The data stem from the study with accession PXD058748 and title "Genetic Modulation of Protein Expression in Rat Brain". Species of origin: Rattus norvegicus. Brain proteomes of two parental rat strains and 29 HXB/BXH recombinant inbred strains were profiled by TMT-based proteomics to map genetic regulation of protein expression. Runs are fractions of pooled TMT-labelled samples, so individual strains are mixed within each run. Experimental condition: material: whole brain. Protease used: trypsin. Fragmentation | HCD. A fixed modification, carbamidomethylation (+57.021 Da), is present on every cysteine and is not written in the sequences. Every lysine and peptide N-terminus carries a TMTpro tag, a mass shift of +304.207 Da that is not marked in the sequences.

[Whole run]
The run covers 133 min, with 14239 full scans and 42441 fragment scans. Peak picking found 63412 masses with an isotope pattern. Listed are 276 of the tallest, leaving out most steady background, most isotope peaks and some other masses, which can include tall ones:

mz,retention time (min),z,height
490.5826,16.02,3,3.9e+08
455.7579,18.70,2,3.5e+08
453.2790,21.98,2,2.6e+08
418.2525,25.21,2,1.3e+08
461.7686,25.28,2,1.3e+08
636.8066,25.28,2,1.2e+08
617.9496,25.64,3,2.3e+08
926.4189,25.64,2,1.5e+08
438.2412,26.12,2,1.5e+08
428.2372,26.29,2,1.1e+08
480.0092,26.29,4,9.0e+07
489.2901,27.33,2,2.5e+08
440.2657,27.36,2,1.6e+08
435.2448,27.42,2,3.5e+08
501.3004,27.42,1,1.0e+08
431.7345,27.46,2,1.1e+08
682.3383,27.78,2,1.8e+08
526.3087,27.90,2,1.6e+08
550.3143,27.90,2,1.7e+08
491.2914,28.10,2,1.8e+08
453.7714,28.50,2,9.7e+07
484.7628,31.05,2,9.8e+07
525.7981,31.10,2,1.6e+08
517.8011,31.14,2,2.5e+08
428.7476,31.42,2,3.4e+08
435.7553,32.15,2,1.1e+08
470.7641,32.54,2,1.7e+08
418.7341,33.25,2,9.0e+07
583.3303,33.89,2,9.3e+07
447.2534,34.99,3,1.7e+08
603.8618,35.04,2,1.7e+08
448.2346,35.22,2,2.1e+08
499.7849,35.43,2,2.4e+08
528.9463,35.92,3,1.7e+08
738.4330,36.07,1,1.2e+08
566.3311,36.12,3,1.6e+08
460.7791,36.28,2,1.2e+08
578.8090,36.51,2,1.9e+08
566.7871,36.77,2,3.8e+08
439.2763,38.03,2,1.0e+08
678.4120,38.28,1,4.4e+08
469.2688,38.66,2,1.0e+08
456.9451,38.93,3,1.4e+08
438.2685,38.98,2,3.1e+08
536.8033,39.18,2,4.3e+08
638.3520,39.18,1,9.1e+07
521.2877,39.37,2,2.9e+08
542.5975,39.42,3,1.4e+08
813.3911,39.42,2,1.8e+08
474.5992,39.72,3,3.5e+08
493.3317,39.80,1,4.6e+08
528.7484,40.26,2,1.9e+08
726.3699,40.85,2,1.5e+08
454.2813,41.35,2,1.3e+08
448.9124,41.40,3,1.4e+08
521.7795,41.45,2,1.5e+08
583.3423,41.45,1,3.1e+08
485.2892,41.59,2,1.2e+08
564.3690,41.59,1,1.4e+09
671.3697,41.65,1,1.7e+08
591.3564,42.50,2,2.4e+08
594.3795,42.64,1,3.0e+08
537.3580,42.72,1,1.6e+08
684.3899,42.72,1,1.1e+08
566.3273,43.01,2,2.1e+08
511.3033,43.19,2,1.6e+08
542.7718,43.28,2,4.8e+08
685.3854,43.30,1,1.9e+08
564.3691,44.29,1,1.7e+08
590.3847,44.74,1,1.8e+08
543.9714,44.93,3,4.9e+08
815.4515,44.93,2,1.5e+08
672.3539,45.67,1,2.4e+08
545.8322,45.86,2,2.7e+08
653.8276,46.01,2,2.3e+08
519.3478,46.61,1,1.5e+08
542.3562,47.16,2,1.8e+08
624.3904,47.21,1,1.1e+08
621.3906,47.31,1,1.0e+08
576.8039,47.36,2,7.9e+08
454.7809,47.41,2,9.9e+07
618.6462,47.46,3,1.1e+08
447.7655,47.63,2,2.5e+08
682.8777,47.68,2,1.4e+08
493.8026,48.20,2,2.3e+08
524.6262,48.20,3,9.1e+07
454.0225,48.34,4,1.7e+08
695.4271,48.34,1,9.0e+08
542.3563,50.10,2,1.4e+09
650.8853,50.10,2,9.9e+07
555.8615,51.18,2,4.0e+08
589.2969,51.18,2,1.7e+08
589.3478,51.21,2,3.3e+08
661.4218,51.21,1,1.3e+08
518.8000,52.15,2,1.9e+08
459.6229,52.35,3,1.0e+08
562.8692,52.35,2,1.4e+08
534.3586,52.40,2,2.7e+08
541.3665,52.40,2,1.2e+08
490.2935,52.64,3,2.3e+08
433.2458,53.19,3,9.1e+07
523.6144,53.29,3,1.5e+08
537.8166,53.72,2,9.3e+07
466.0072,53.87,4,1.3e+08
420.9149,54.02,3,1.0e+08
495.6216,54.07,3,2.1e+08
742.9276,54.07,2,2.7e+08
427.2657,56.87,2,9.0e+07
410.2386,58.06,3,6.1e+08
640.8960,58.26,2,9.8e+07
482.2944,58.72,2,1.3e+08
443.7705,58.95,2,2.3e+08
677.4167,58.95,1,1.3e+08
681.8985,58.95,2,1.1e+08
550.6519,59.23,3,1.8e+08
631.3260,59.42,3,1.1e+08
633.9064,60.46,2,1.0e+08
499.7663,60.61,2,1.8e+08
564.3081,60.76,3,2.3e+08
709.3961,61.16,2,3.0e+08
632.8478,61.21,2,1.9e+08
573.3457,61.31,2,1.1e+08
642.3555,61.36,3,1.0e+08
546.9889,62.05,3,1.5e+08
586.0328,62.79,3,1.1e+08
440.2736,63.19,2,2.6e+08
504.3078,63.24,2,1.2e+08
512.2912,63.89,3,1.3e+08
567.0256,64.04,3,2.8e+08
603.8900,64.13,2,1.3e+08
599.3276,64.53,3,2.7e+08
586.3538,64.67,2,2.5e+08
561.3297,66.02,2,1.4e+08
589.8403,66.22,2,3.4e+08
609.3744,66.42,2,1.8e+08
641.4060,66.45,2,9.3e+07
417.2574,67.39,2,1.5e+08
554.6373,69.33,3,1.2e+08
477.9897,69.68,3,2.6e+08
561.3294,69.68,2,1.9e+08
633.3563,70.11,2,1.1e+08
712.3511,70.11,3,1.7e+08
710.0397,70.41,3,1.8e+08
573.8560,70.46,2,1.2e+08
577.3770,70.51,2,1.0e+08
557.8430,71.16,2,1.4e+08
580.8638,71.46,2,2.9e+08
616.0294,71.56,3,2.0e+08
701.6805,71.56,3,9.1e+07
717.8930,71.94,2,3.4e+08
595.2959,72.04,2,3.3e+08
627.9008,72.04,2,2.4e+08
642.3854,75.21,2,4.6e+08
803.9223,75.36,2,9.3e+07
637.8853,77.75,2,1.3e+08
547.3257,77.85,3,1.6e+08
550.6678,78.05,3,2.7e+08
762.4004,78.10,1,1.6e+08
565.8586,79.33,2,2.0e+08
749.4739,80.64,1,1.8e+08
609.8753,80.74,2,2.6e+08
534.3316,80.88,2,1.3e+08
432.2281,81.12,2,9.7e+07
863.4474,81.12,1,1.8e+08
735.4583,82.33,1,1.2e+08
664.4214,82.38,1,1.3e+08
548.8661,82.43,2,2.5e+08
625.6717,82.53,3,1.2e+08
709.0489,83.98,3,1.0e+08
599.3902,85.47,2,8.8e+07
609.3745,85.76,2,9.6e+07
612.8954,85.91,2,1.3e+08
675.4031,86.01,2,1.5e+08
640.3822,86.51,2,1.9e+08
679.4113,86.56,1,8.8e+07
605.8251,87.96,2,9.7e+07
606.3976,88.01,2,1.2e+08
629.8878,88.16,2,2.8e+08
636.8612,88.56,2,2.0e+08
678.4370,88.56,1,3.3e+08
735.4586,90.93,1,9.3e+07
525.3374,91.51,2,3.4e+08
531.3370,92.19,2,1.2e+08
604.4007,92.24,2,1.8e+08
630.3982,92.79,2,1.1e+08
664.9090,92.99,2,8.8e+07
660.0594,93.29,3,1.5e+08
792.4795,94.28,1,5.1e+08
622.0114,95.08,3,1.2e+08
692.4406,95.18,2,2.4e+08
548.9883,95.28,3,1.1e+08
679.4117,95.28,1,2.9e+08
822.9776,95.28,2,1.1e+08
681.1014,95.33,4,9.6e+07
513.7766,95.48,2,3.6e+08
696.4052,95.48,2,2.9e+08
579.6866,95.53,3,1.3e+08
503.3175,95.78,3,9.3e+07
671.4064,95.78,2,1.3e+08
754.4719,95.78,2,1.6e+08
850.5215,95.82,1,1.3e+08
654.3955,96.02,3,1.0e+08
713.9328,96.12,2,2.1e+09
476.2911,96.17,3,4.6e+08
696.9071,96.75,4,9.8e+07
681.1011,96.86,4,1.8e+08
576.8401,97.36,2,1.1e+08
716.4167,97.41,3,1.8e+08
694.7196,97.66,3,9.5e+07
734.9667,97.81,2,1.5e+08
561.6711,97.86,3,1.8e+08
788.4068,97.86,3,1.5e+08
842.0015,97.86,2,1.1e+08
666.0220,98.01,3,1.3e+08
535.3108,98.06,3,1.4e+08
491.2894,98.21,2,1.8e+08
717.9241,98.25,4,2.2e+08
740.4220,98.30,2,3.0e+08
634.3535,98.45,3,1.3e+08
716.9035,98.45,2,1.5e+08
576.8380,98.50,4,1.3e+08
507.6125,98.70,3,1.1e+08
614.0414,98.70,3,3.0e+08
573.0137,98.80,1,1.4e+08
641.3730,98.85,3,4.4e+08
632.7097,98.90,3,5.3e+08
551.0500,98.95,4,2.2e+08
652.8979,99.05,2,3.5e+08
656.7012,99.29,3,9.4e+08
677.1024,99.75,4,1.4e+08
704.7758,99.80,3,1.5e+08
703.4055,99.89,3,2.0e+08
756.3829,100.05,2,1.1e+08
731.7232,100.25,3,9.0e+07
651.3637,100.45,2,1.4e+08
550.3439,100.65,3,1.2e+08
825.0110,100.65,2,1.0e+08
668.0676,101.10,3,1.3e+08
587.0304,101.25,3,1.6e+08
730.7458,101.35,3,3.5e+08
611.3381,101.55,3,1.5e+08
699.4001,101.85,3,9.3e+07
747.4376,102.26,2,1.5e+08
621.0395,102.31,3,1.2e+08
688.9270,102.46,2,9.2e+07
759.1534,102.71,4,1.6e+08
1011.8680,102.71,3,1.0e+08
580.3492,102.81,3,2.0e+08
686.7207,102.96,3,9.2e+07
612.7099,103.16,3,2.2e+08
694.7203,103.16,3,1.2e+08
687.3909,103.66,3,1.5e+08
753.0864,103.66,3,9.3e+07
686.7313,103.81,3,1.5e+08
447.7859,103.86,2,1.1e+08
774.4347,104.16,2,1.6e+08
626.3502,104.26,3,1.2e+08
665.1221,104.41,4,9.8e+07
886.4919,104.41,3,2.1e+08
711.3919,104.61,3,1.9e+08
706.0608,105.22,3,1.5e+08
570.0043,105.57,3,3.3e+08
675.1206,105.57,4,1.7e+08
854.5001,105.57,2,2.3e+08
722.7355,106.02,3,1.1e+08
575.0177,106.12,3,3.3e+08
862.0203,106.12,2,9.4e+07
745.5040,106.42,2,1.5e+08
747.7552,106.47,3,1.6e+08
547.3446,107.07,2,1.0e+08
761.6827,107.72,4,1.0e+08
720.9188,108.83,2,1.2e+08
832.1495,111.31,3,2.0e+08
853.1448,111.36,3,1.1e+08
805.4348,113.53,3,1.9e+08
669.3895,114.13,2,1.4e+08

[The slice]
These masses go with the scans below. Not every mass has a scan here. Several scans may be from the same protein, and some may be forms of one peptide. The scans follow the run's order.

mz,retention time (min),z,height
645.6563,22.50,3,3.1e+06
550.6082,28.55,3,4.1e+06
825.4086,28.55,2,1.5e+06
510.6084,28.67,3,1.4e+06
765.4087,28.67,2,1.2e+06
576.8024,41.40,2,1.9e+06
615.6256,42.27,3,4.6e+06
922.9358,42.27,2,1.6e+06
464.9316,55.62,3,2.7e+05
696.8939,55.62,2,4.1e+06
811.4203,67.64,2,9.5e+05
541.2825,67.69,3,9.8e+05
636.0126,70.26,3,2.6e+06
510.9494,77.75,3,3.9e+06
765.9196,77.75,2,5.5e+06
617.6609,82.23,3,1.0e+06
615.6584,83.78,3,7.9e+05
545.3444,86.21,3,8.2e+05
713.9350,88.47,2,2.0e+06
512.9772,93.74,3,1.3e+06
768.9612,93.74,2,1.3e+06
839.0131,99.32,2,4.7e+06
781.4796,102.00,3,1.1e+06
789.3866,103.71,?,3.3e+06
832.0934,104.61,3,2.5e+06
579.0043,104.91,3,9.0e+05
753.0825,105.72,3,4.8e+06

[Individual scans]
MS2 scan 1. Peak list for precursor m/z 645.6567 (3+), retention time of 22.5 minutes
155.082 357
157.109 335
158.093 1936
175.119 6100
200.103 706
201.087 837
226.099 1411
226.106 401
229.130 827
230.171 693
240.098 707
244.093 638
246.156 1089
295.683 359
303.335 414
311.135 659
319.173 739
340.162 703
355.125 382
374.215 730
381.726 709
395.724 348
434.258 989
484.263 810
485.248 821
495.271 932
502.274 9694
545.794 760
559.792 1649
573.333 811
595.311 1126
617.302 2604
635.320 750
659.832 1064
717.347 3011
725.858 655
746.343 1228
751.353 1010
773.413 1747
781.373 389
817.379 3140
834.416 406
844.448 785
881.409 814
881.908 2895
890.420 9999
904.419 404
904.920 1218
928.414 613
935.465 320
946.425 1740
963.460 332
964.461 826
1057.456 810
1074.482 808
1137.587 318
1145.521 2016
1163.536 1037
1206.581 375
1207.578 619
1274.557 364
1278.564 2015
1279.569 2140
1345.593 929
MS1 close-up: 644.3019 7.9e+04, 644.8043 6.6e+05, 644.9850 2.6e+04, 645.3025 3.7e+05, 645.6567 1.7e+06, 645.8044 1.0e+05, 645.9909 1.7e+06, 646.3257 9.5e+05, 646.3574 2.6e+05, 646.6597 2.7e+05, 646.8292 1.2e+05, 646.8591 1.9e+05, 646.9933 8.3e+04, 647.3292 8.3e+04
Fragment matches: 175.119 = y1 +R, 246.156 = y2 +A, 374.215 = y3 +Q, 502.274 = y4 +Q, 617.302 = y5 +D, 746.343 = y6 +E, 817.379 = y7 +A, 946.425 = y8 +E, 1074.482 = y9 +Q, 1145.521 = y10 +A, 1274.557 = y11 +E, 1345.593 = y12 +A, 751.353 = y13++ +R, 434.258 = b1 +E, 295.683 = b2++ +R, 395.724 = b4++ +AE, 495.271 = b6++ +AQ, 559.792 = b7++ +E, 595.311 = b8++ +A, 659.832 = b9++ +E, 717.347 = b10++ +D, 781.373 = b11++ +Q, 157.109 = y1-H2O, 158.093 = y1-NH3, 229.130 = y2-NH3, 484.263 = y4-H2O, 485.248 = y4-NH3, 928.414 = y8-H2O, 1057.456 = y9-NH3, 573.333 = b2-NH3, 773.413 = b4-NH3, 844.448 = b5-NH3, 200.103 = internal AQ, 201.087 = internal AE, 244.093 = internal DQ
Matches:
#1 ERAEAQEAEDQQAR (confidence 0.99)
Protein: Proprotein convertase subtilisin/kexin type 1 inhibitor (Pcsk1n, A0ABK0LIQ8)

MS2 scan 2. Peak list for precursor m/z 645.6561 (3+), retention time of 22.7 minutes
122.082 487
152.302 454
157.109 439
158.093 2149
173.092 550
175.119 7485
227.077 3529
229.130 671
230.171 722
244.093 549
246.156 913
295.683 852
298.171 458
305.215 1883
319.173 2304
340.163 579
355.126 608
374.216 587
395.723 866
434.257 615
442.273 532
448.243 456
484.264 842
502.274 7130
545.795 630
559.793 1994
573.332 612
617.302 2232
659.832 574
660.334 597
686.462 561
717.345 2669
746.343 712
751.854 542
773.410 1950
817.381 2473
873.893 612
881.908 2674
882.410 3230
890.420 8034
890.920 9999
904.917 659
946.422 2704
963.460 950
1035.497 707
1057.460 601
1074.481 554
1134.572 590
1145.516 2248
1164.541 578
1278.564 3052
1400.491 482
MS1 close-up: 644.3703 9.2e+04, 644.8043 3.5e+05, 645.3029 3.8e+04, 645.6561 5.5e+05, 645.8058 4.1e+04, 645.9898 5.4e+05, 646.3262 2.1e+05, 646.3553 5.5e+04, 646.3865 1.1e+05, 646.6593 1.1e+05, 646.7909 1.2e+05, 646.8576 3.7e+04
Same precursor as scan 1 and at about the same time. Recurring here: scan 1's y3, y4, y5, y6, y7, y8, y9 and y10.
Fragment matches: 175.119 = y1 +R, 246.156 = y2 +A, 374.216 = y3 +Q, 502.274 = y4 +Q, 617.302 = y5 +D, 746.343 = y6 +E, 817.381 = y7 +A, 946.422 = y8 +E, 1074.481 = y9 +Q, 1145.516 = y10 +A, 434.257 = b1 +E, 295.683 = b2++ +R, 395.723 = b4++ +AE, 559.793 = b7++ +AQE, 659.832 = b9++ +AE, 717.345 = b10++ +D, 157.109 = y1-H2O, 158.093 = y1-NH3, 229.130 = y2-NH3, 484.264 = y4-H2O, 1057.460 = y9-NH3, 573.332 = b2-NH3, 773.410 = b4-NH3, 244.093 = internal DQ, 305.215 = tag ion, 660.334 = b9++ isotope
Matches:
#1 ERAEAQEAEDQQAR (confidence 0.99)
Protein: Proprotein convertase subtilisin/kexin type 1 inhibitor (Pcsk1n, A0ABK0LIQ8)

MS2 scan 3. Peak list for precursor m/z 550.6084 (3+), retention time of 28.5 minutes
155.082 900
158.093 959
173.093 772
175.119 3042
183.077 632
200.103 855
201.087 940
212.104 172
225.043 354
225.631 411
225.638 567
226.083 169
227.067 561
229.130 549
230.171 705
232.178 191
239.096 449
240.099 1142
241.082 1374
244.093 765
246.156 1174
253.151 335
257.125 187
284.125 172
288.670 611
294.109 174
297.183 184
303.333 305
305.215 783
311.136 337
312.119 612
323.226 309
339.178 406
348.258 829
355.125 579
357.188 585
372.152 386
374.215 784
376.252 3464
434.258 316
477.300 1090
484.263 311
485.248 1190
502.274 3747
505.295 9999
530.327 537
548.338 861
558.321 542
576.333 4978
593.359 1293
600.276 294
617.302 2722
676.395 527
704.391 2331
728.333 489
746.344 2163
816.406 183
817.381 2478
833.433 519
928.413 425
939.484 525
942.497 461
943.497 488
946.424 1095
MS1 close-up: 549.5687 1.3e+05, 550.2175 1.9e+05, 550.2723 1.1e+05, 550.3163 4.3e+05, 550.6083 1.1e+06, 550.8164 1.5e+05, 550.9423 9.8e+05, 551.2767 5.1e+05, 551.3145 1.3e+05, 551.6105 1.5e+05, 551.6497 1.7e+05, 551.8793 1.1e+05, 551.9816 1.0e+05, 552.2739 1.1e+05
Relative to scan 2, the neutral mass is about 285.14 Da lighter. The peaks in common include that scan's y1, y2, y3, y4, y5, y6, y7 and y8.
Fragment matches: 175.119 = y1 +R, 246.156 = y2 +A, 374.215 = y3 +Q, 502.274 = y4 +Q, 617.302 = y5 +D, 746.344 = y6 +E, 817.381 = y7 +A, 946.424 = y8 +E, 376.252 = b1 +A, 505.295 = b2 +E, 576.333 = b3 +A, 704.391 = b4 +Q, 833.433 = b5 +E, 158.093 = y1-NH3, 229.130 = y2-NH3, 357.188 = y3-NH3, 484.263 = y4-H2O, 485.248 = y4-NH3, 600.276 = y5-NH3, 728.333 = y6-H2O, 928.413 = y8-H2O, 558.321 = b3-H2O, 816.406 = b5-NH3, 348.258 = a1, 477.300 = a2, 548.338 = a3, 676.395 = a4, 173.093 = internal EA-CO, 183.077 = internal EA-H2O, 200.103 = internal AQ, 201.087 = internal EA, 244.093 = internal DQ, 257.125 = internal QQ, 372.152 = internal DQQ, 305.215 = tag ion
Matches:
#1 AEAQEAEDQQAR (confidence 0.99)
Protein: Proprotein convertase subtilisin/kexin type 1 inhibitor (Pcsk1n, A0ABK0LIQ8)

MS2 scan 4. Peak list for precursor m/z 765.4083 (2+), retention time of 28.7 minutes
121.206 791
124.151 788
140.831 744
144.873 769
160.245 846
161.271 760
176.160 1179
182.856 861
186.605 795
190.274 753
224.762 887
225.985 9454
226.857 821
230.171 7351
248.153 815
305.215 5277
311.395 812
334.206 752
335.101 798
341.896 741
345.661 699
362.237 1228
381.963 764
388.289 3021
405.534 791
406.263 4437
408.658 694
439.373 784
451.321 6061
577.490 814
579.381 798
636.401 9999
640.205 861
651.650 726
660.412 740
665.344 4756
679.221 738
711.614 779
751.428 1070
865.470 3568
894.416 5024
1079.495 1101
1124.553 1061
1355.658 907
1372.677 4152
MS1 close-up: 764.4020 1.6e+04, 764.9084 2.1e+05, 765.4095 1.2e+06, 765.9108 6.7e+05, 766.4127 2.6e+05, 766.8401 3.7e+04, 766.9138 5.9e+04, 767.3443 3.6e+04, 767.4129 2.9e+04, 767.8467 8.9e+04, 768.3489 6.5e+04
Fragment matches: 451.321 = y1 +K, 579.381 = y2 +Q, 636.401 = y3 +G, 751.428 = y4 +D, 865.470 = y5 +N, 1124.553 = y8 +SGD, 406.263 = b1 +T, 665.344 = b4 +SGD, 894.416 = b6 +ND, 1079.495 = b8 +GQ, 305.215 = tag ion
Matches:
#1 TSGDNDGQK (confidence 0.99)
Protein: Calmodulin regulator protein PCP4 (Pcp4, P63055)

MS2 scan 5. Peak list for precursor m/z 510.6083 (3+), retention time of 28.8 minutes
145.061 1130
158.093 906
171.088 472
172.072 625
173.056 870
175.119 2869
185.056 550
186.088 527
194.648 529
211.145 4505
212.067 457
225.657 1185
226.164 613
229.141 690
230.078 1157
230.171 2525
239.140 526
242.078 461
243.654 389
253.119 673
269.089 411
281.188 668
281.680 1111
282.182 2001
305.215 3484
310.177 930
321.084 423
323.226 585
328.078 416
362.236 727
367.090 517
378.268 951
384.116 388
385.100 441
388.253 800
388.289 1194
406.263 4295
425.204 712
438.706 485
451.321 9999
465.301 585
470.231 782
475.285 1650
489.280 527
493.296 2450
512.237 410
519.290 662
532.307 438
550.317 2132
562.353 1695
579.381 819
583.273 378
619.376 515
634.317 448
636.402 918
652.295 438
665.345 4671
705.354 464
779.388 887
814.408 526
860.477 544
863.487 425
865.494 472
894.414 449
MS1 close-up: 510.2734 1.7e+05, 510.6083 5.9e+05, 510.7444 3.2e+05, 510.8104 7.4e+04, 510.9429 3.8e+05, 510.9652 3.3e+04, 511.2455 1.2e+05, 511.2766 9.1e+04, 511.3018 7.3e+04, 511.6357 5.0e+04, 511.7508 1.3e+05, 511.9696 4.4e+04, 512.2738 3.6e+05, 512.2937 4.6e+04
Same neutral mass as scan 4, at another charge and at about the same time. The peaks in common include scan 4's b1, b4, b6, y1, y2 and y3.
Fragment matches: 451.321 = y1 +K, 226.164 = y1++, 579.381 = y2 +Q, 636.402 = y3 +G, 406.263 = b1 +T, 493.296 = b2 +S, 550.317 = b3 +G, 665.345 = b4 +D, 779.388 = b5 +N, 894.414 = b6 +D, 562.353 = y2-NH3, 281.680 = y2-NH3++, 619.376 = y3-NH3, 475.285 = b2-H2O, 532.307 = b3-H2O, 378.268 = a1, 465.301 = a2, 145.061 = internal SG, 158.093 = internal GQ-CO, 173.056 = internal GD, 186.088 = internal GQ, 230.078 = internal DN, 305.215 = tag ion
Matches:
#1 TSGDNDGQK (confidence 0.99)
Protein: Calmodulin regulator protein PCP4 (Pcp4, P63055)

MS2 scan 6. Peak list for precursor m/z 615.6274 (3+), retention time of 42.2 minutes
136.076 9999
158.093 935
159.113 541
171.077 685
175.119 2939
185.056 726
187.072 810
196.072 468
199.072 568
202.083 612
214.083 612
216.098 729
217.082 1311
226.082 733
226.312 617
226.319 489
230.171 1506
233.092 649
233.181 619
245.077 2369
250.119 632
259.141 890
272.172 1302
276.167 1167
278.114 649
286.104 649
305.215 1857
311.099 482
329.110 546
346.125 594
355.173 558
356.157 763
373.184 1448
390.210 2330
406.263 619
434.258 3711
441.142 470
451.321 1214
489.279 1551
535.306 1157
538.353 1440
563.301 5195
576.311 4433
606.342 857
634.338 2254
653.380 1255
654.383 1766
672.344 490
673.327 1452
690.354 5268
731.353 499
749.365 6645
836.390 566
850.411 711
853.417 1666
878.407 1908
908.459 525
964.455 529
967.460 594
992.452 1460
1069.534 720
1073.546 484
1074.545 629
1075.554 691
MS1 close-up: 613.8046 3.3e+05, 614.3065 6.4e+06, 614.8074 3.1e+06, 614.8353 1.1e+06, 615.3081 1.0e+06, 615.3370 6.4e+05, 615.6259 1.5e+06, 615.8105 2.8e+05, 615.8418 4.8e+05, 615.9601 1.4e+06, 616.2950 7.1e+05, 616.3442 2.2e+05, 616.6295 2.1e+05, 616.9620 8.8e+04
Fragment matches: 175.119 = y1 +R, 276.167 = y2 +T, 390.210 = y3 +N, 489.279 = y4 +V, 576.311 = y5 +S, 690.354 = y6 +N, 853.417 = y7 +Y, 967.460 = y8 +N, 434.258 = b1 +E, 563.301 = b2 +E, 634.338 = b3 +A, 749.365 = b4 +D, 878.407 = b5 +E, 992.452 = b6 +N, 158.093 = y1-NH3, 259.141 = y2-NH3, 373.184 = y3-NH3, 672.344 = y6-H2O, 673.327 = y6-NH3, 836.390 = y7-NH3, 731.353 = b4-H2O, 406.263 = a1, 535.306 = a2, 606.342 = a3, 850.411 = a5, 964.455 = a6, 187.072 = internal AD, 202.083 = internal NS, 216.098 = internal NT, 217.082 = internal DE-CO, 245.077 = internal DE, 250.119 = internal NY-CO, 278.114 = internal NY, 136.076 = immonium Y, 305.215 = tag ion
Matches:
#1 EEADENYNSVNTR (confidence 0.99)
Protein: Syntaxin-4 (Stx4, Q08850)

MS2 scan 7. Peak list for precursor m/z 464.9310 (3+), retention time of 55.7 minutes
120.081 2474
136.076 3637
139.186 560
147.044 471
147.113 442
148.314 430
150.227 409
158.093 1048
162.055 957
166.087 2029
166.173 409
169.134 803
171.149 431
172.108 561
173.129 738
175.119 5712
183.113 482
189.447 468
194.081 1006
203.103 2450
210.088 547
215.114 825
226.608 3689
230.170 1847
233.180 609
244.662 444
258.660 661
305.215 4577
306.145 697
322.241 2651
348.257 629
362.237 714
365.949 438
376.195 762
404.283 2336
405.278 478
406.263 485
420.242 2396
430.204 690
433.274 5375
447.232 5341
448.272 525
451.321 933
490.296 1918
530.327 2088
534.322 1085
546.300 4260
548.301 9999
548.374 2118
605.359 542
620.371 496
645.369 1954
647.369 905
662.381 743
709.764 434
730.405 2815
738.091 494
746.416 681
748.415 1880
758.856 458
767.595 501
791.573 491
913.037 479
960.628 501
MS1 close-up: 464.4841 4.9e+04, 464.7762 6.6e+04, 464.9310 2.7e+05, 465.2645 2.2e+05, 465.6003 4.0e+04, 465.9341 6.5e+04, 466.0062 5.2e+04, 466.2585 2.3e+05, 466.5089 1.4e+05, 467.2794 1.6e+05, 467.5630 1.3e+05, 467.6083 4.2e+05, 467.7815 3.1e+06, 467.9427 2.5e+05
Fragment matches: 175.119 = y1 +R, 447.232 = y5, 546.300 = y6 +V, 645.369 = y7 +V, 746.416 = y8 +T, 433.274 = b1 +Q, 548.301 = b2 +D, 647.369 = b3 +V, 748.415 = b4 +T, 158.093 = y1-NH3, 215.114 = y2-NH3, 430.204 = y5-NH3, 730.405 = b4-H2O, 405.278 = a1, 305.215 = tag ion
Matches:
#1 QDVTVVGSAGR (confidence 0.99)
Protein: Gfo/Idh/MocA-like oxidoreductase domain containing 1 (Gfod1, A0ABK0L8X2)

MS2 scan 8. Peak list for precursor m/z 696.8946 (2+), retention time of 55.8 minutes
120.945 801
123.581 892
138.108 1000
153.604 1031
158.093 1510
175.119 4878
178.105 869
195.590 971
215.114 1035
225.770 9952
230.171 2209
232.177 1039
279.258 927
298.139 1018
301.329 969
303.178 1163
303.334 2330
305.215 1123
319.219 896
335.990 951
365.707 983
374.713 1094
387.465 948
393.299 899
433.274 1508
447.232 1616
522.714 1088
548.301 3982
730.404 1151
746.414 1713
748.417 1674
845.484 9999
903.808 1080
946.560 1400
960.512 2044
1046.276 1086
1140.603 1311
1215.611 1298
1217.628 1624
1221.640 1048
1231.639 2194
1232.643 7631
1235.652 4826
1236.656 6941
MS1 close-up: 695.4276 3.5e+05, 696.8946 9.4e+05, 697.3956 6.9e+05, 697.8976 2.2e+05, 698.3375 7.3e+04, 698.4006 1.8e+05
The same neutral mass as scan 7, at another charge and at about the same time. Recurring here: scan 7's b1, b2, b4, y1, y5 and y8.
Fragment matches: 175.119 = y1 +R, 303.178 = y3 +AG, 447.232 = y5 +GS, 746.414 = y8 +TVV, 845.484 = y9 +V, 960.512 = y10 +D, 433.274 = b1 +Q, 548.301 = b2 +D, 748.417 = b4 +VT, 946.560 = b6 +VV, 158.093 = y1-NH3, 215.114 = y2-NH3, 730.404 = b4-H2O, 305.215 = tag ion
Matches:
#1 QDVTVVGSAGR (confidence 0.99)
Protein: Gfo/Idh/MocA-like oxidoreductase domain containing 1 (Gfod1, A0ABK0L8X2)

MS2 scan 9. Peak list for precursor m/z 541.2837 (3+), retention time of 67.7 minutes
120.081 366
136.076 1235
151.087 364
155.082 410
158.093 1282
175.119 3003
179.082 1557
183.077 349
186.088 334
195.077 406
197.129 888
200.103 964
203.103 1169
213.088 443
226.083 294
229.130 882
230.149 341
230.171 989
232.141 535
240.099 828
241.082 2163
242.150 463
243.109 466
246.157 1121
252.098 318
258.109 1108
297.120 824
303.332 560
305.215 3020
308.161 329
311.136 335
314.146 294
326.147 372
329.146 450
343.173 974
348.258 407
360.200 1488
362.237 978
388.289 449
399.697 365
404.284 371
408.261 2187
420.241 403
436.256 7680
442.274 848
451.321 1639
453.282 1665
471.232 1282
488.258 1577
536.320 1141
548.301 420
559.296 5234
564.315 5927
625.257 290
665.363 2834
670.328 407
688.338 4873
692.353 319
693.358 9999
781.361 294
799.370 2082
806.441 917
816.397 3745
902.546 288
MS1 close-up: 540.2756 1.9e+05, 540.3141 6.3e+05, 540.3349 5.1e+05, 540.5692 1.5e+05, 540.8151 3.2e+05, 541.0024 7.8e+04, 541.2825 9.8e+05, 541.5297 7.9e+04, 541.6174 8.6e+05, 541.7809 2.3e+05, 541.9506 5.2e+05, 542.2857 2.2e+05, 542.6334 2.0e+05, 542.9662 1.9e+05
Fragment matches: 175.119 = y1 +R, 246.157 = y2 +A, 360.200 = y3 +N, 488.258 = y4 +Q, 559.296 = y5 +A, 688.338 = y6 +E, 816.397 = y7 +Q, 436.256 = b1 +M, 564.315 = b2 +Q, 693.358 = b3 +E, 806.441 = b4 +L, 158.093 = y1-NH3, 229.130 = y2-NH3, 343.173 = y3-NH3, 471.232 = y4-NH3, 670.328 = y6-H2O, 799.370 = y7-NH3, 399.697 = y7-H2O++, 408.261 = a1, 536.320 = a2, 665.363 = a3, 186.088 = internal NA, 200.103 = internal AQ, 240.099 = internal QE-H2O, 242.150 = internal LQ, 243.109 = internal QN, 258.109 = internal QE, 311.136 = internal QEA-H2O, 314.146 = internal AQN, 329.146 = internal QEA, 305.215 = tag ion
Matches:
#1 MQELQEAQNAR (confidence 0.99)
Protein: Tight junction protein 2 (Tjp2, A0ABK0LFN1)

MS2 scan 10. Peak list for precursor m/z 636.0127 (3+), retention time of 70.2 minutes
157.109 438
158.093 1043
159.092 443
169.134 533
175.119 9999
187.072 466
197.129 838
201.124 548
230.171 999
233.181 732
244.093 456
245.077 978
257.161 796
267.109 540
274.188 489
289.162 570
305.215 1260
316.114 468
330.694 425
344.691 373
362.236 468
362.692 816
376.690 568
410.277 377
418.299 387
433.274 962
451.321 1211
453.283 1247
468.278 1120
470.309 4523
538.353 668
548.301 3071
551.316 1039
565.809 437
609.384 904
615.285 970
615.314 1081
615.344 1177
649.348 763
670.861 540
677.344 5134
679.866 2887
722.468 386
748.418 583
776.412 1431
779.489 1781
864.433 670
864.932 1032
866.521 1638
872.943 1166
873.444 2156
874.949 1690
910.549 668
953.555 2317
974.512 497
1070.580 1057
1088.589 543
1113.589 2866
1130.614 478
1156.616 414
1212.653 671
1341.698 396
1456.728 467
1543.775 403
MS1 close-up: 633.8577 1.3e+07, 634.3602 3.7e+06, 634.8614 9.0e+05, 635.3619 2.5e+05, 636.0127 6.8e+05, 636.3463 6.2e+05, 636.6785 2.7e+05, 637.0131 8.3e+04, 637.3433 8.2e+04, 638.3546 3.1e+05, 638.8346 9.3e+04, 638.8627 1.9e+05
Fragment matches: 175.119 = y1 +R, 274.188 = y2 +V, 470.309 = y4 +PV, 1130.614 = y10, 565.809 = y10++, 615.344 = y11++ +V, 679.866 = y12++ +E, 362.236 = b1 +G, 433.274 = b2 +A, 548.301 = b3 +D, 677.344 = b4 +E, 776.412 = b5 +V, 157.109 = y1-H2O, 158.093 = y1-NH3, 257.161 = y2-NH3, 453.283 = y4-NH3, 609.384 = y5-NH3, 722.468 = y6-NH3, 779.489 = y7-NH3, 866.521 = y8-NH3, 953.555 = y9-NH3, 1113.589 = y10-NH3, 1212.653 = y11-NH3, 1341.698 = y12-NH3, 670.861 = y12-H2O++, 1456.728 = y13-NH3, 649.348 = a4, 748.418 = a5, 169.134 = internal PV-CO, 187.072 = internal AD, 197.129 = internal PV, 245.077 = internal DE, 316.114 = internal ADE, 305.215 = tag ion
Matches:
#1 GADEVCSSGLRPVVR (confidence 0.99)
Protein: Dual E2 ubiquitin-conjugating enzyme/E3 ubiquitin-protein ligase BIRC6 (Birc6, A0A0G2JZ53)

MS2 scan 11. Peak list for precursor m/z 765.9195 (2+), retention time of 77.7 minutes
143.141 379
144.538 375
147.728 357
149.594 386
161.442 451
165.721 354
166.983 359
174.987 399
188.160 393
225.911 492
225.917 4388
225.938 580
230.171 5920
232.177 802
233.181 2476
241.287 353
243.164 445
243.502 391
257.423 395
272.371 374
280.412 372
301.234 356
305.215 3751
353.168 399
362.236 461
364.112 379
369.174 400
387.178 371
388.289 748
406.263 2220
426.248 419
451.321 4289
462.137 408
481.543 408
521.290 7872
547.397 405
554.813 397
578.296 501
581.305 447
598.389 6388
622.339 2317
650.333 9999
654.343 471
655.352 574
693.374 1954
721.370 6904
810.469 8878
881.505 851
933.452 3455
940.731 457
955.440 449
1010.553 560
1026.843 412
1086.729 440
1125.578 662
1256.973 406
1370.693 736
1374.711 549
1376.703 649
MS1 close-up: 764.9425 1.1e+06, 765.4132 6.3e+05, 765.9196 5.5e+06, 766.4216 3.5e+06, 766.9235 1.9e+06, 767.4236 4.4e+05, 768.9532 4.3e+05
Fragment matches: 451.321 = y1 +K, 598.389 = y2 +F, 810.469 = y4 +PD, 881.505 = y5 +A, 1010.553 = y6 +E, 1125.578 = y7 +D, 406.263 = b1 +T, 521.290 = b2 +D, 650.333 = b3 +E, 721.370 = b4 +A, 933.452 = b6 +PD, 622.339 = a3, 693.374 = a4, 305.215 = tag ion
Matches:
#1 TDEAPDFK (confidence 0.99)
Protein: Intersectin-1 (Itsn1, Q9WVE9)

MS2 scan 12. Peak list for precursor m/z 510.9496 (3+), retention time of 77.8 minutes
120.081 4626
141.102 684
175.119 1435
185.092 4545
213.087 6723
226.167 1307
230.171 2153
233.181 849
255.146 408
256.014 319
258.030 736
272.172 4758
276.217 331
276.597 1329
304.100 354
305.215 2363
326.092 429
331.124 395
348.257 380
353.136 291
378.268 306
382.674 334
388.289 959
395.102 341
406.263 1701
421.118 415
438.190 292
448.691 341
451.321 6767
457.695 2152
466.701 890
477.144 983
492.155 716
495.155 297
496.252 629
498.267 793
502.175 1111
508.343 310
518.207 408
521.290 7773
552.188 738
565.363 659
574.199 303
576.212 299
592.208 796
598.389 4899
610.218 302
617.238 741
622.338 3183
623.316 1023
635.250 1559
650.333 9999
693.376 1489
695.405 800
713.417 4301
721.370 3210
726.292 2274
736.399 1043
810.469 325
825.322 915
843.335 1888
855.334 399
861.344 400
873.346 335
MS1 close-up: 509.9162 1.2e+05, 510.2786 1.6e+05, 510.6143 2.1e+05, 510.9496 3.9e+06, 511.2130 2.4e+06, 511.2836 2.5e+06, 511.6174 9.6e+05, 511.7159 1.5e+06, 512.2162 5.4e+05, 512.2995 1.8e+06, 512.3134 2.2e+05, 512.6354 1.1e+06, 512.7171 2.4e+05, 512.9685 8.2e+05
Same neutral mass as scan 11, in a different charge state and at about the same time. Shared peaks include that scan's b1, b2, b3, b4, y1, y2 and y4.
Fragment matches: 451.321 = y1 +K, 226.167 = y1++, 598.389 = y2 +F, 713.417 = y3 +D, 810.469 = y4 +P, 406.263 = b1 +T, 521.290 = b2 +D, 650.333 = b3 +E, 721.370 = b4 +A, 695.405 = y3-H2O, 378.268 = a1, 622.338 = a3, 693.376 = a4, 185.092 = internal PD-CO, 213.087 = internal PD, 120.081 = immonium F, 305.215 = tag ion
Matches:
#1 TDEAPDFK (confidence 0.99)
Protein: Intersectin-1 (Itsn1, Q9WVE9)

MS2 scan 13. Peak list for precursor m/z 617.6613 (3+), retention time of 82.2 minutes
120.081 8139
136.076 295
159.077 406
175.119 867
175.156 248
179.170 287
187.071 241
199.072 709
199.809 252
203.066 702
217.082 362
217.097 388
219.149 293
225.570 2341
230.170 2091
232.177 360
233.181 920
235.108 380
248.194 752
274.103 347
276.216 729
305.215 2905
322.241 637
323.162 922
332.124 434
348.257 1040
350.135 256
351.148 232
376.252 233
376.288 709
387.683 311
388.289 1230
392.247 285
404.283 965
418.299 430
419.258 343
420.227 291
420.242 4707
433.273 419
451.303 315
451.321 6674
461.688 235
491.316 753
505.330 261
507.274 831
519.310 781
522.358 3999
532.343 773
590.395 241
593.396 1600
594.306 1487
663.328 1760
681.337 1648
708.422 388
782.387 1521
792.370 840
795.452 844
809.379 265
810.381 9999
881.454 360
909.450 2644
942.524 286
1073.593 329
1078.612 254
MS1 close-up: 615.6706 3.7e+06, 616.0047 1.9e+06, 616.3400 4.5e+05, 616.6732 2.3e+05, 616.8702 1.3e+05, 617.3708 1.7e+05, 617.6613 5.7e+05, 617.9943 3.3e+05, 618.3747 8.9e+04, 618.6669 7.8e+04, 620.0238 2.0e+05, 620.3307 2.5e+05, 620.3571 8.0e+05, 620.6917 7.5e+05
Fragment matches: 451.321 = y1 +K, 522.358 = y2 +A, 593.396 = y3 +A, 708.422 = y4 +D, 795.452 = y5 +S, 942.524 = y6 +F, 420.242 = b1 +D, 507.274 = b2 +S, 594.306 = b3 +S, 681.337 = b4 +S, 810.381 = b5 +E, 909.450 = b6 +V, 505.330 = y2-NH3, 663.328 = b4-H2O, 792.370 = b5-H2O, 392.247 = a1, 782.387 = a5, 881.454 = a6, 159.077 = internal DA-CO, 187.071 = internal DA, 199.072 = internal SE-H2O, 203.066 = internal SD, 217.082 = internal SE, 217.097 = internal FS-H2O, 235.108 = internal FS, 274.103 = internal SDA, 332.124 = internal FSD-H2O, 350.135 = internal FSD, 120.081 = immonium F, 305.215 = tag ion
Matches:
#1 DSSSEVFSDAAK (confidence 0.99)
Protein: Rho GTPase-activating protein 21 (Arhgap21, A0A8I6GDA1)

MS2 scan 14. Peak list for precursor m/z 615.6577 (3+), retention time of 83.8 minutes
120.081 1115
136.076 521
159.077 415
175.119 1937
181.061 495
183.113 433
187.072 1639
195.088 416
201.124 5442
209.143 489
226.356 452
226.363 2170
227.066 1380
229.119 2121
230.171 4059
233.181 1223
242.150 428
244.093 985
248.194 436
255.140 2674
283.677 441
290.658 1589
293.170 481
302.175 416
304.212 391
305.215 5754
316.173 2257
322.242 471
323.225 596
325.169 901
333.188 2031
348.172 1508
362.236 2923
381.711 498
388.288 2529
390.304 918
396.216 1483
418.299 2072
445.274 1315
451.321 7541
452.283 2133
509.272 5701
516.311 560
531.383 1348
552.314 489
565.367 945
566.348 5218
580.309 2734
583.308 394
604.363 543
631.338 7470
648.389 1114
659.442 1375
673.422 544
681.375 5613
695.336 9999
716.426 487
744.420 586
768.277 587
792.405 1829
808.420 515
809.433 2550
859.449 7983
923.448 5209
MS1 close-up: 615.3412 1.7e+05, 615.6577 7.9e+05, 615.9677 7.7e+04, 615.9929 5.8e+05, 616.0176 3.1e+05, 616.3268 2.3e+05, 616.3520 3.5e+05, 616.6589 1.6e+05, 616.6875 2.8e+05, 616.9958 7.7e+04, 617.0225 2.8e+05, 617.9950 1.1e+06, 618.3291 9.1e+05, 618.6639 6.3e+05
Fragment matches: 451.321 = y1 +K, 566.348 = y2 +D, 283.677 = y2++, 681.375 = y3 +D, 809.433 = y4 +Q, 362.236 = b1 +G, 509.272 = b2 +M(+15.99), 580.309 = b3 +A, 695.336 = b4 +D, 808.420 = b5 +I, 923.448 = b6 +D, 792.405 = y4-NH3, 396.216 = y4-H2O++, 445.274 = b2-CH4SO, 516.311 = b3-CH4SO, 631.338 = b4-CH4SO, 744.420 = b5-CH4SO, 859.449 = b6-CH4SO, 552.314 = a3, 305.215 = tag ion
Matches:
#1 GM(+15.99)ADIDIQDDK (confidence 0.99)
Protein: Rho GTPase-activating protein 21 (Arhgap21, A0A8I6GDA1)

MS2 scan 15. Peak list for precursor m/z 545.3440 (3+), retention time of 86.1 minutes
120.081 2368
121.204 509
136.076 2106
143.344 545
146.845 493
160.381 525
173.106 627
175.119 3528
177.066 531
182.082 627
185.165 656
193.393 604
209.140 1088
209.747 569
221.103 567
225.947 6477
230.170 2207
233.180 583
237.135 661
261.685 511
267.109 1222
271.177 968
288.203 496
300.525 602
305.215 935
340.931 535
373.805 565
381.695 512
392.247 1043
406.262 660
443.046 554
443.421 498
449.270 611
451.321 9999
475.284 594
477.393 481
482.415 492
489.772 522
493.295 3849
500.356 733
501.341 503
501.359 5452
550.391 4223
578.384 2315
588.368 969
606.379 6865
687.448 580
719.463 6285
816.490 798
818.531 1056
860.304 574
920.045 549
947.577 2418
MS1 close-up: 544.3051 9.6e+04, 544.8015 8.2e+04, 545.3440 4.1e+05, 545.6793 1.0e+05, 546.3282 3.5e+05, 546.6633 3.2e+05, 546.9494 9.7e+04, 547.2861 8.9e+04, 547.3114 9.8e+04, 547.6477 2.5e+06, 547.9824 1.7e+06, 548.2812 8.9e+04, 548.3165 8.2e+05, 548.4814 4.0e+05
Fragment matches: 451.321 = y1 +K, 550.391 = y2 +V, 687.448 = y3 +H, 816.490 = y4 +E, 392.247 = b1 +S, 493.295 = b2 +T, 606.379 = b3 +I, 719.463 = b4 +L, 818.531 = b5 +V, 947.577 = b6 +E, 475.284 = b2-H2O, 588.368 = b3-H2O, 578.384 = a3, 209.140 = internal HV-CO, 237.135 = internal HV, 267.109 = internal EH, 305.215 = tag ion
Matches:
#1 STILVEHVK (confidence 0.99)
Protein: Zinc finger protein 483 (Zfp483, A6KDV6)

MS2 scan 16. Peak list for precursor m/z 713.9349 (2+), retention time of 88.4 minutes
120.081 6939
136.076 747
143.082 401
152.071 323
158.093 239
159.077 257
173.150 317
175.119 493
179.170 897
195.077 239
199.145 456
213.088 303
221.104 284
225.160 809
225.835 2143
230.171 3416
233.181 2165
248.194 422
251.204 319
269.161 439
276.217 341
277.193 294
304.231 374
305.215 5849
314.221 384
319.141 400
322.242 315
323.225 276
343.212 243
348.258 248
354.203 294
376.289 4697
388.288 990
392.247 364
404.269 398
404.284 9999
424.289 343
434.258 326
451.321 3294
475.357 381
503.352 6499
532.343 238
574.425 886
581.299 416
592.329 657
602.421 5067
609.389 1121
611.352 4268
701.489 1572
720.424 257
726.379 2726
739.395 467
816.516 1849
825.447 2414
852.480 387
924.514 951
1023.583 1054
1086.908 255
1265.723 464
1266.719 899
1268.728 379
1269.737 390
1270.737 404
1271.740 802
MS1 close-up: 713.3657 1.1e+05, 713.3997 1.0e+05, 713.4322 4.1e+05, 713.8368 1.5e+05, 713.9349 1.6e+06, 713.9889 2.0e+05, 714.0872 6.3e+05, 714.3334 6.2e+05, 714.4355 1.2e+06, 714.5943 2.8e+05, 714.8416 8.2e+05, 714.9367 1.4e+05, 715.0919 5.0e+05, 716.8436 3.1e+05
Fragment matches: 451.321 = y1 +K, 611.352 = y2 +C, 726.379 = y3 +D, 825.447 = y4 +V, 924.514 = y5 +V, 1023.583 = y6 +V, 404.284 = b1 +V, 503.352 = b2 +V, 602.421 = b3 +V, 701.489 = b4 +V, 816.516 = b5 +D, 376.289 = a1, 475.357 = a2, 574.425 = a3, 199.145 = internal VV, 305.215 = tag ion
Matches:
#1 VVVVDCK (confidence 0.99)
Protein: Mitochondrial import inner membrane translocase subunit TIM50 (Timm50, D3ZJX5)

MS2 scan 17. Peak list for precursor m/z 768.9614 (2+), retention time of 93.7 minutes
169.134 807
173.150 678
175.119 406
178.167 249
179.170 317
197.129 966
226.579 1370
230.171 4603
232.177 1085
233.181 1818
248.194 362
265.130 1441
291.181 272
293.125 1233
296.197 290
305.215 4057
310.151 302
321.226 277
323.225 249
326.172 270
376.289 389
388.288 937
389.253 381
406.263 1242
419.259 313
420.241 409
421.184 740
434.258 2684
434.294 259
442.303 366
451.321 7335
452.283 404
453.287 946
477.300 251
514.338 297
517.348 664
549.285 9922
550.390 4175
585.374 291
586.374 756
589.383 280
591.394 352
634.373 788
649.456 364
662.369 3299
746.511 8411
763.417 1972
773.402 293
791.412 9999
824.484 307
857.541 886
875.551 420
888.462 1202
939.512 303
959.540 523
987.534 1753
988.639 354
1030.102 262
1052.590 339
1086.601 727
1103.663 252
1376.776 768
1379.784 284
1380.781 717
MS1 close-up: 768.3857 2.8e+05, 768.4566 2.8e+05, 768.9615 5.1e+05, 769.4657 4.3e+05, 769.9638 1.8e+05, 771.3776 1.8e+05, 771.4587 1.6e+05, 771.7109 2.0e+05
Fragment matches: 451.321 = y1 +K, 550.390 = y2 +V, 649.456 = y3 +V, 746.511 = y4 +P, 875.551 = y5 +E, 988.639 = y6 +L, 1103.663 = y7 +D, 434.258 = b1 +E, 549.285 = b2 +D, 662.369 = b3 +L, 791.412 = b4 +E, 888.462 = b5 +P, 987.534 = b6 +V, 1086.601 = b7 +V, 434.294 = y1-NH3, 857.541 = y5-H2O, 773.402 = b4-H2O, 406.263 = a1, 634.373 = a3, 763.417 = a4, 959.540 = a6, 169.134 = internal PV-CO, 197.129 = internal PV, 296.197 = internal PVV, 326.172 = internal EPV, 305.215 = tag ion
Matches:
#1 EDLEPVVK (confidence 0.99)
Protein: Rab proteins geranylgeranyltransferase component A (Chml, A0A8I6AAJ7)

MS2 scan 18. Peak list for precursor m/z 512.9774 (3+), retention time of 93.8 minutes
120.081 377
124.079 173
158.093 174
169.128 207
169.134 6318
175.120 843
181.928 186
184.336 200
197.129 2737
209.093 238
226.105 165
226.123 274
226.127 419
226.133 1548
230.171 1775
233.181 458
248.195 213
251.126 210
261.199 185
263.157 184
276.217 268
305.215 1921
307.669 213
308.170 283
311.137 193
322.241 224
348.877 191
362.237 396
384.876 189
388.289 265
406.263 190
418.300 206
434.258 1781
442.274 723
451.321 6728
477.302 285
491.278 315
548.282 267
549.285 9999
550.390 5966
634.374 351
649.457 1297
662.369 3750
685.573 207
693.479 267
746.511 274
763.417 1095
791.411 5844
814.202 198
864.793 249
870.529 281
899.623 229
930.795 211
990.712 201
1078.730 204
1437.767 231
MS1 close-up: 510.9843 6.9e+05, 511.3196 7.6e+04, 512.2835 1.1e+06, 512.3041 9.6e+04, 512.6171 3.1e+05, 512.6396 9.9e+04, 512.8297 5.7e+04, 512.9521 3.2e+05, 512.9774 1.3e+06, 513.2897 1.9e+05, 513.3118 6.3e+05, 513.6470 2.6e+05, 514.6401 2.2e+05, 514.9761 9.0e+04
Same neutral mass as scan 17, at another charge and at about the same time. Recurring here: that scan's b1, b2, b3, b4, y1, y2, y3 and y4.
Fragment matches: 451.321 = y1 +K, 550.390 = y2 +V, 649.457 = y3 +V, 746.511 = y4 +P, 434.258 = b1 +E, 549.285 = b2 +D, 662.369 = b3 +L, 791.411 = b4 +E, 406.263 = a1, 634.374 = a3, 763.417 = a4, 169.134 = internal PV-CO, 197.129 = internal PV, 305.215 = tag ion
Matches:
#1 EDLEPVVK (confidence 0.99)
Protein: Rab proteins geranylgeranyltransferase component A (Chml, A0A8I6AAJ7)

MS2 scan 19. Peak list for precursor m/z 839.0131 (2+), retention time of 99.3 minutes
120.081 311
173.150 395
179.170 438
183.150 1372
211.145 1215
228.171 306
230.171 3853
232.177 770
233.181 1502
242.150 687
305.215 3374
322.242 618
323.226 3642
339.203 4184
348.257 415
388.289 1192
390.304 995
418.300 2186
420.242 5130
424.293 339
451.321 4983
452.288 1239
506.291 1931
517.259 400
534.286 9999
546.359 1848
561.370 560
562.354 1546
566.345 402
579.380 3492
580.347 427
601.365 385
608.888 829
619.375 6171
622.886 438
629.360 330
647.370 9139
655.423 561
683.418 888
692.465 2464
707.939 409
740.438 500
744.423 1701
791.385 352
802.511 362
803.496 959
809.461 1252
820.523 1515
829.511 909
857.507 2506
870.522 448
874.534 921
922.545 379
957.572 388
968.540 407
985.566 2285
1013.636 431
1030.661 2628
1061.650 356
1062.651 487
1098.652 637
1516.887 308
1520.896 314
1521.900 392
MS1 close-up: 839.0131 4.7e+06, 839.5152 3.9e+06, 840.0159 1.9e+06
Fragment matches: 451.321 = y1 +K, 579.380 = y2 +Q, 692.465 = y3 +I, 820.523 = y4 +Q, 1030.661 = y6 +PI, 420.242 = b1 +D, 534.286 = b2 +N, 647.370 = b3 +L, 744.423 = b4 +P, 857.507 = b5 +I, 985.566 = b6 +Q, 1098.652 = b7 +I, 561.370 = y2-H2O, 562.354 = y2-NH3, 802.511 = y4-H2O, 803.496 = y4-NH3, 1013.636 = y6-NH3, 517.259 = b2-NH3, 629.360 = b3-H2O, 968.540 = b6-NH3, 506.291 = a2, 619.375 = a3, 829.511 = a5, 957.572 = a6, 183.150 = internal LP-CO, 211.145 = internal LP, 242.150 = internal IQ, 339.203 = internal PIQ, 452.288 = internal LPIQ, 580.347 = internal PIQIQ, 305.215 = tag ion
Matches:
#1 DNLPIQIQK (confidence 0.99)
Protein: Spermatid perinuclear RNA-binding protein (Strbp, Q9JKU6)

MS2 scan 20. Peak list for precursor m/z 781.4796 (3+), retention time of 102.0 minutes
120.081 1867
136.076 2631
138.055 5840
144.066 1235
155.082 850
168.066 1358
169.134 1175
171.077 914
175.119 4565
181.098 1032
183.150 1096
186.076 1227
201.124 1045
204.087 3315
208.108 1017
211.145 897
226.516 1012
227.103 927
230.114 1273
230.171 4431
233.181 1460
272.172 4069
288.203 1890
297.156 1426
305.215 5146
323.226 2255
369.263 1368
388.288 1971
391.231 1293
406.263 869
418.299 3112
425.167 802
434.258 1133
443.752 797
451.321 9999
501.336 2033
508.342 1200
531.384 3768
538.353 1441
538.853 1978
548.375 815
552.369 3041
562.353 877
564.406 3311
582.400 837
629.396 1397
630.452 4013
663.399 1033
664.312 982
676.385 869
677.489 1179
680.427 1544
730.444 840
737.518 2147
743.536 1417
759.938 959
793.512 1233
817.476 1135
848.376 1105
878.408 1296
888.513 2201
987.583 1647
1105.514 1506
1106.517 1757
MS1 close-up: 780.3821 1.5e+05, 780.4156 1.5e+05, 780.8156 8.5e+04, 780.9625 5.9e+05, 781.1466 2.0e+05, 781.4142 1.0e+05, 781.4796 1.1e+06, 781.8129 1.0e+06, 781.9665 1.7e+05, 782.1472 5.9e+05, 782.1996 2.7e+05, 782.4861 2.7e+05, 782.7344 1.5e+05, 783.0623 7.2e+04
Fragment matches: 451.321 = y1 +K, 564.406 = y2 +I, 677.489 = y3 +I, 737.518 = b1 +K, 369.263 = b1++, 538.853 = b4++ +PLE, 759.938 = b8++, 120.081 = immonium F, 305.215 = tag ion
Matches:
#1 KPLEPESEFIIK (confidence 0.99)
Protein: Cadherin 18 (Cdh18, F1M702)

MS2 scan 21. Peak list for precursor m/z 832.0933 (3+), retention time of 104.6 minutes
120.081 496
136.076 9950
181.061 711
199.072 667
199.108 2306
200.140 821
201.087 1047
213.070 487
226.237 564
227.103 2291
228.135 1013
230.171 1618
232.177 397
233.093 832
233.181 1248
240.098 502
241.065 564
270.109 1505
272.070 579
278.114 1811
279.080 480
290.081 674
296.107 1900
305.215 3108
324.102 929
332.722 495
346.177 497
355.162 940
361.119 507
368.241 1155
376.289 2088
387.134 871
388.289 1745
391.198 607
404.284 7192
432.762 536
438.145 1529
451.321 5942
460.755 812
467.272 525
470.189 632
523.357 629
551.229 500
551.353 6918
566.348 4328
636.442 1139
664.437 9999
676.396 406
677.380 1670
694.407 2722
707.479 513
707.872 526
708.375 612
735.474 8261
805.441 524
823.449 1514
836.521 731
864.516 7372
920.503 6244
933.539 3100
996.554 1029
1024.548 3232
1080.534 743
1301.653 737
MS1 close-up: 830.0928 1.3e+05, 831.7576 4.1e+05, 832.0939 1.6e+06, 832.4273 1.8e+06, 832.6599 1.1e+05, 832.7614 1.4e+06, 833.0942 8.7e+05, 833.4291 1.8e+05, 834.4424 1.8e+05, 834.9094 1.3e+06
Fragment matches: 451.321 = y1 +K, 566.348 = y2 +D, 694.407 = y3 +Q, 823.449 = y4 +E, 920.503 = y5 +P, 460.755 = y5++, 1080.534 = y6 +C, 404.284 = b1 +V, 551.353 = b2 +F, 664.437 = b3 +L, 735.474 = b4 +A, 864.516 = b5 +E, 1024.548 = b6 +C, 1301.653 = b8 +YN, 676.396 = y3-H2O, 677.380 = y3-NH3, 805.441 = y4-H2O, 376.289 = a1, 523.357 = a2, 636.442 = a3, 707.479 = a4, 836.521 = a5, 996.554 = a6, 199.108 = internal PE-CO, 200.140 = internal NL-CO, 201.087 = internal AE, 227.103 = internal PE, 228.135 = internal NL, 272.070 = internal EC-H2O, 278.114 = internal YN, 290.081 = internal EC, 296.107 = internal CY-CO, 324.102 = internal CY, 355.162 = internal PEQ, 361.119 = internal AEC, 387.134 = internal CPE, 391.198 = internal YNL, 438.145 = internal CYN, 470.189 = internal PEQD, 551.229 = internal CYNL, 120.081 = immonium F, 136.076 = immonium Y, 305.215 = tag ion
Matches:
#1 VFLAECYNLCPEQDK (confidence 0.99)
Protein: BDNF/NT-3 growth factors receptor (Ntrk2, Q63604)

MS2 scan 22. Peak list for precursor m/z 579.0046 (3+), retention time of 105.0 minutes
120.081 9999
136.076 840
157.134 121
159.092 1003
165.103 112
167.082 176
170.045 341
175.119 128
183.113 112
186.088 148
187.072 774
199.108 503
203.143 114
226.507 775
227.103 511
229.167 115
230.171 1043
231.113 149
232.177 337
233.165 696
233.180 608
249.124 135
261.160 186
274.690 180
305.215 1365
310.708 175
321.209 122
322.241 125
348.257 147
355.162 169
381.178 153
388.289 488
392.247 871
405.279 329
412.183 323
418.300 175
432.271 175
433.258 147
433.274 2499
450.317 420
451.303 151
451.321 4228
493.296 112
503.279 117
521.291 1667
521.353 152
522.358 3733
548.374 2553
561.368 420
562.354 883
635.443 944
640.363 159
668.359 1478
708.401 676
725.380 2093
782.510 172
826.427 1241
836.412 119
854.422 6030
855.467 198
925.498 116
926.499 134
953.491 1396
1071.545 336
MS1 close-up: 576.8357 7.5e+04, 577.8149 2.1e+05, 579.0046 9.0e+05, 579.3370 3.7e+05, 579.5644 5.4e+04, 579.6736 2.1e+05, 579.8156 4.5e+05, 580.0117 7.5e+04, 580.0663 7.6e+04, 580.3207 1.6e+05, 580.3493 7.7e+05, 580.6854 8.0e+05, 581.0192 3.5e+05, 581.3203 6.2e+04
Fragment matches: 451.321 = y1 +K, 522.358 = y2 +A, 635.443 = y3 +L, 782.510 = y4 +F, 392.247 = b1 +S, 521.291 = b2 +E, 668.359 = b3 +F, 725.380 = b4 +G, 854.422 = b5 +E, 953.491 = b6 +V, 503.279 = b2-H2O, 836.412 = b5-H2O, 493.296 = a2, 640.363 = a3, 826.427 = a5, 925.498 = a6, 187.072 = internal GE, 233.165 = internal FL-CO, 261.160 = internal FL, 120.081 = immonium F, 305.215 = tag ion, 926.499 = a6 isotope
Matches:
#1 SEFGEVFLAK (confidence 0.99)
Protein: Inactive tyrosine-protein kinase 7 (Ptk7, A0A8I6ALM9)

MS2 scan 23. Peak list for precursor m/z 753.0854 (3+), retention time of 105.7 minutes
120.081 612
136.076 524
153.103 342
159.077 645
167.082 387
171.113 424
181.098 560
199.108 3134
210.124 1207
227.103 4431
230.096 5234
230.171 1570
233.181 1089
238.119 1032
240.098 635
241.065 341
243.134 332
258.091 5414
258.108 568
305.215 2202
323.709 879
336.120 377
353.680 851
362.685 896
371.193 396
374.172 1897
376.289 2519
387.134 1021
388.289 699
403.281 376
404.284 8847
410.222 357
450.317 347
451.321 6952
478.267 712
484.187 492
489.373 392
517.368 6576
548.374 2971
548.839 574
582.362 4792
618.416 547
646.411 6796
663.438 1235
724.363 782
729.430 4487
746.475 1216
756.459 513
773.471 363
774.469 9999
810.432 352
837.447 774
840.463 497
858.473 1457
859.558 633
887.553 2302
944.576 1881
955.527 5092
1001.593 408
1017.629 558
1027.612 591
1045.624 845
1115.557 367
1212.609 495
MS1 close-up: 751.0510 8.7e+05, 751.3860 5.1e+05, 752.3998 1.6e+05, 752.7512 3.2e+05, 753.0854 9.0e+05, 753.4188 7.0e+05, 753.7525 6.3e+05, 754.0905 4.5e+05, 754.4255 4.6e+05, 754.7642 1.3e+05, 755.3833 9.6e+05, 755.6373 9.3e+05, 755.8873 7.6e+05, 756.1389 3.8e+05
Fragment matches: 451.321 = y1 +K, 582.362 = y2 +M, 729.430 = y3 +F, 858.473 = y4 +E, 955.527 = y5 +P, 478.267 = y5++, 1115.557 = y6 +C, 1212.609 = y7 +P, 404.284 = b1 +V, 517.368 = b2 +I, 646.411 = b3 +E, 774.469 = b4 +Q, 887.553 = b5 +L, 944.576 = b6 +G, 1045.624 = b7 +T, 840.463 = y4-H2O, 756.459 = b4-H2O, 1027.612 = b7-H2O, 376.289 = a1, 489.373 = a2, 618.416 = a3, 746.475 = a4, 859.558 = a5, 1017.629 = a7, 159.077 = internal GT, 171.113 = internal LG, 181.098 = internal TP-H2O, 199.108 = internal TP, 227.103 = internal PE, 230.096 = internal PC-CO, 240.098 = internal EQ-H2O, 243.134 = internal IE, 258.091 = internal PC, 258.108 = internal EQ, 371.193 = internal IEQ, 374.172 = internal PEF, 387.134 = internal CPE, 484.187 = internal PCPE, 120.081 = immonium F, 305.215 = tag ion
Matches:
#1 VIEQLGTPCPEFMK (confidence 0.90)
Protein: Mitogen-activated protein kinase 8 (Mapk8, P49185) (or a close relative)

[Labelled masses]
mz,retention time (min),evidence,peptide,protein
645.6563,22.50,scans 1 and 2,ERAEAQEAEDQQAR,Pcsk1n
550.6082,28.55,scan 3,AEAQEAEDQQAR,Pcsk1n
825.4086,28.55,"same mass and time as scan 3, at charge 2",AEAQEAEDQQAR,Pcsk1n
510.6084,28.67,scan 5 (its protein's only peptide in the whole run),TSGDNDGQK,Pcp4 (rests on one peptide)
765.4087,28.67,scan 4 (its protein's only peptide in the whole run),TSGDNDGQK,Pcp4 (rests on one peptide)
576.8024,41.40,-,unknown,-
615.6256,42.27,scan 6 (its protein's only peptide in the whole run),EEADENYNSVNTR,Stx4 (rests on one peptide)
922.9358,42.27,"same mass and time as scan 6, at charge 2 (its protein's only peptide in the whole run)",EEADENYNSVNTR,Stx4 (rests on one peptide)
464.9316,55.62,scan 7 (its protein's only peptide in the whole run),QDVTVVGSAGR,Gfod1 (rests on one peptide)
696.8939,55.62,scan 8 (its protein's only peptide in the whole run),QDVTVVGSAGR,Gfod1 (rests on one peptide)
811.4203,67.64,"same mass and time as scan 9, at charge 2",MQELQEAQNAR,Tjp2
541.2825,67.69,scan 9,MQELQEAQNAR,Tjp2
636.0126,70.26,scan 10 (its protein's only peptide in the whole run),GADEVCSSGLRPVVR,Birc6 (rests on one peptide)
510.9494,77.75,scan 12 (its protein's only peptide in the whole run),TDEAPDFK,Itsn1 (rests on one peptide)
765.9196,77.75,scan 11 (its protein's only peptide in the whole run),TDEAPDFK,Itsn1 (rests on one peptide)
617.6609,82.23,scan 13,DSSSEVFSDAAK,Arhgap21
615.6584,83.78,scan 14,GM(+15.99)ADIDIQDDK,Arhgap21
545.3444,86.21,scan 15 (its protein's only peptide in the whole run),STILVEHVK,Zfp483 (rests on one peptide)
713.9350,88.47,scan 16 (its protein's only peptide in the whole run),VVVVDCK,Timm50 (rests on one peptide)
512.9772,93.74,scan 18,EDLEPVVK,Chml
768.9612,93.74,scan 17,EDLEPVVK,Chml
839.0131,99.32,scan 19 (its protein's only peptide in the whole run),DNLPIQIQK,Strbp (rests on one peptide)
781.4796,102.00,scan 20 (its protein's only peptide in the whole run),KPLEPESEFIIK,Cdh18 (rests on one peptide)
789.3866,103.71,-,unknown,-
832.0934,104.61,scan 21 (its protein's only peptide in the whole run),VFLAECYNLCPEQDK,Ntrk2 (rests on one peptide)
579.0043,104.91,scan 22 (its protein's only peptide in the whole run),SEFGEVFLAK,Ptk7 (rests on one peptide)
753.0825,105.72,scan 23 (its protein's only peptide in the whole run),VIEQLGTPCPEFMK,Mapk8 (or a close relative) (rests on one peptide)

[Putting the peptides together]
- Scans 1, 2 and 3: 2 peptides of Proprotein convertase subtilisin/kexin type 1 inhibitor (Pcsk1n, A0ABK0LIQ8). These scans cover residues 73-86 of its 242 residues.
- Scans 13 and 14: 2 peptides of Rho GTPase-activating protein 21 (Arhgap21, A0A8I6GDA1). These scans cover residues 954-965 and 1234-1244 of its 1981 residues.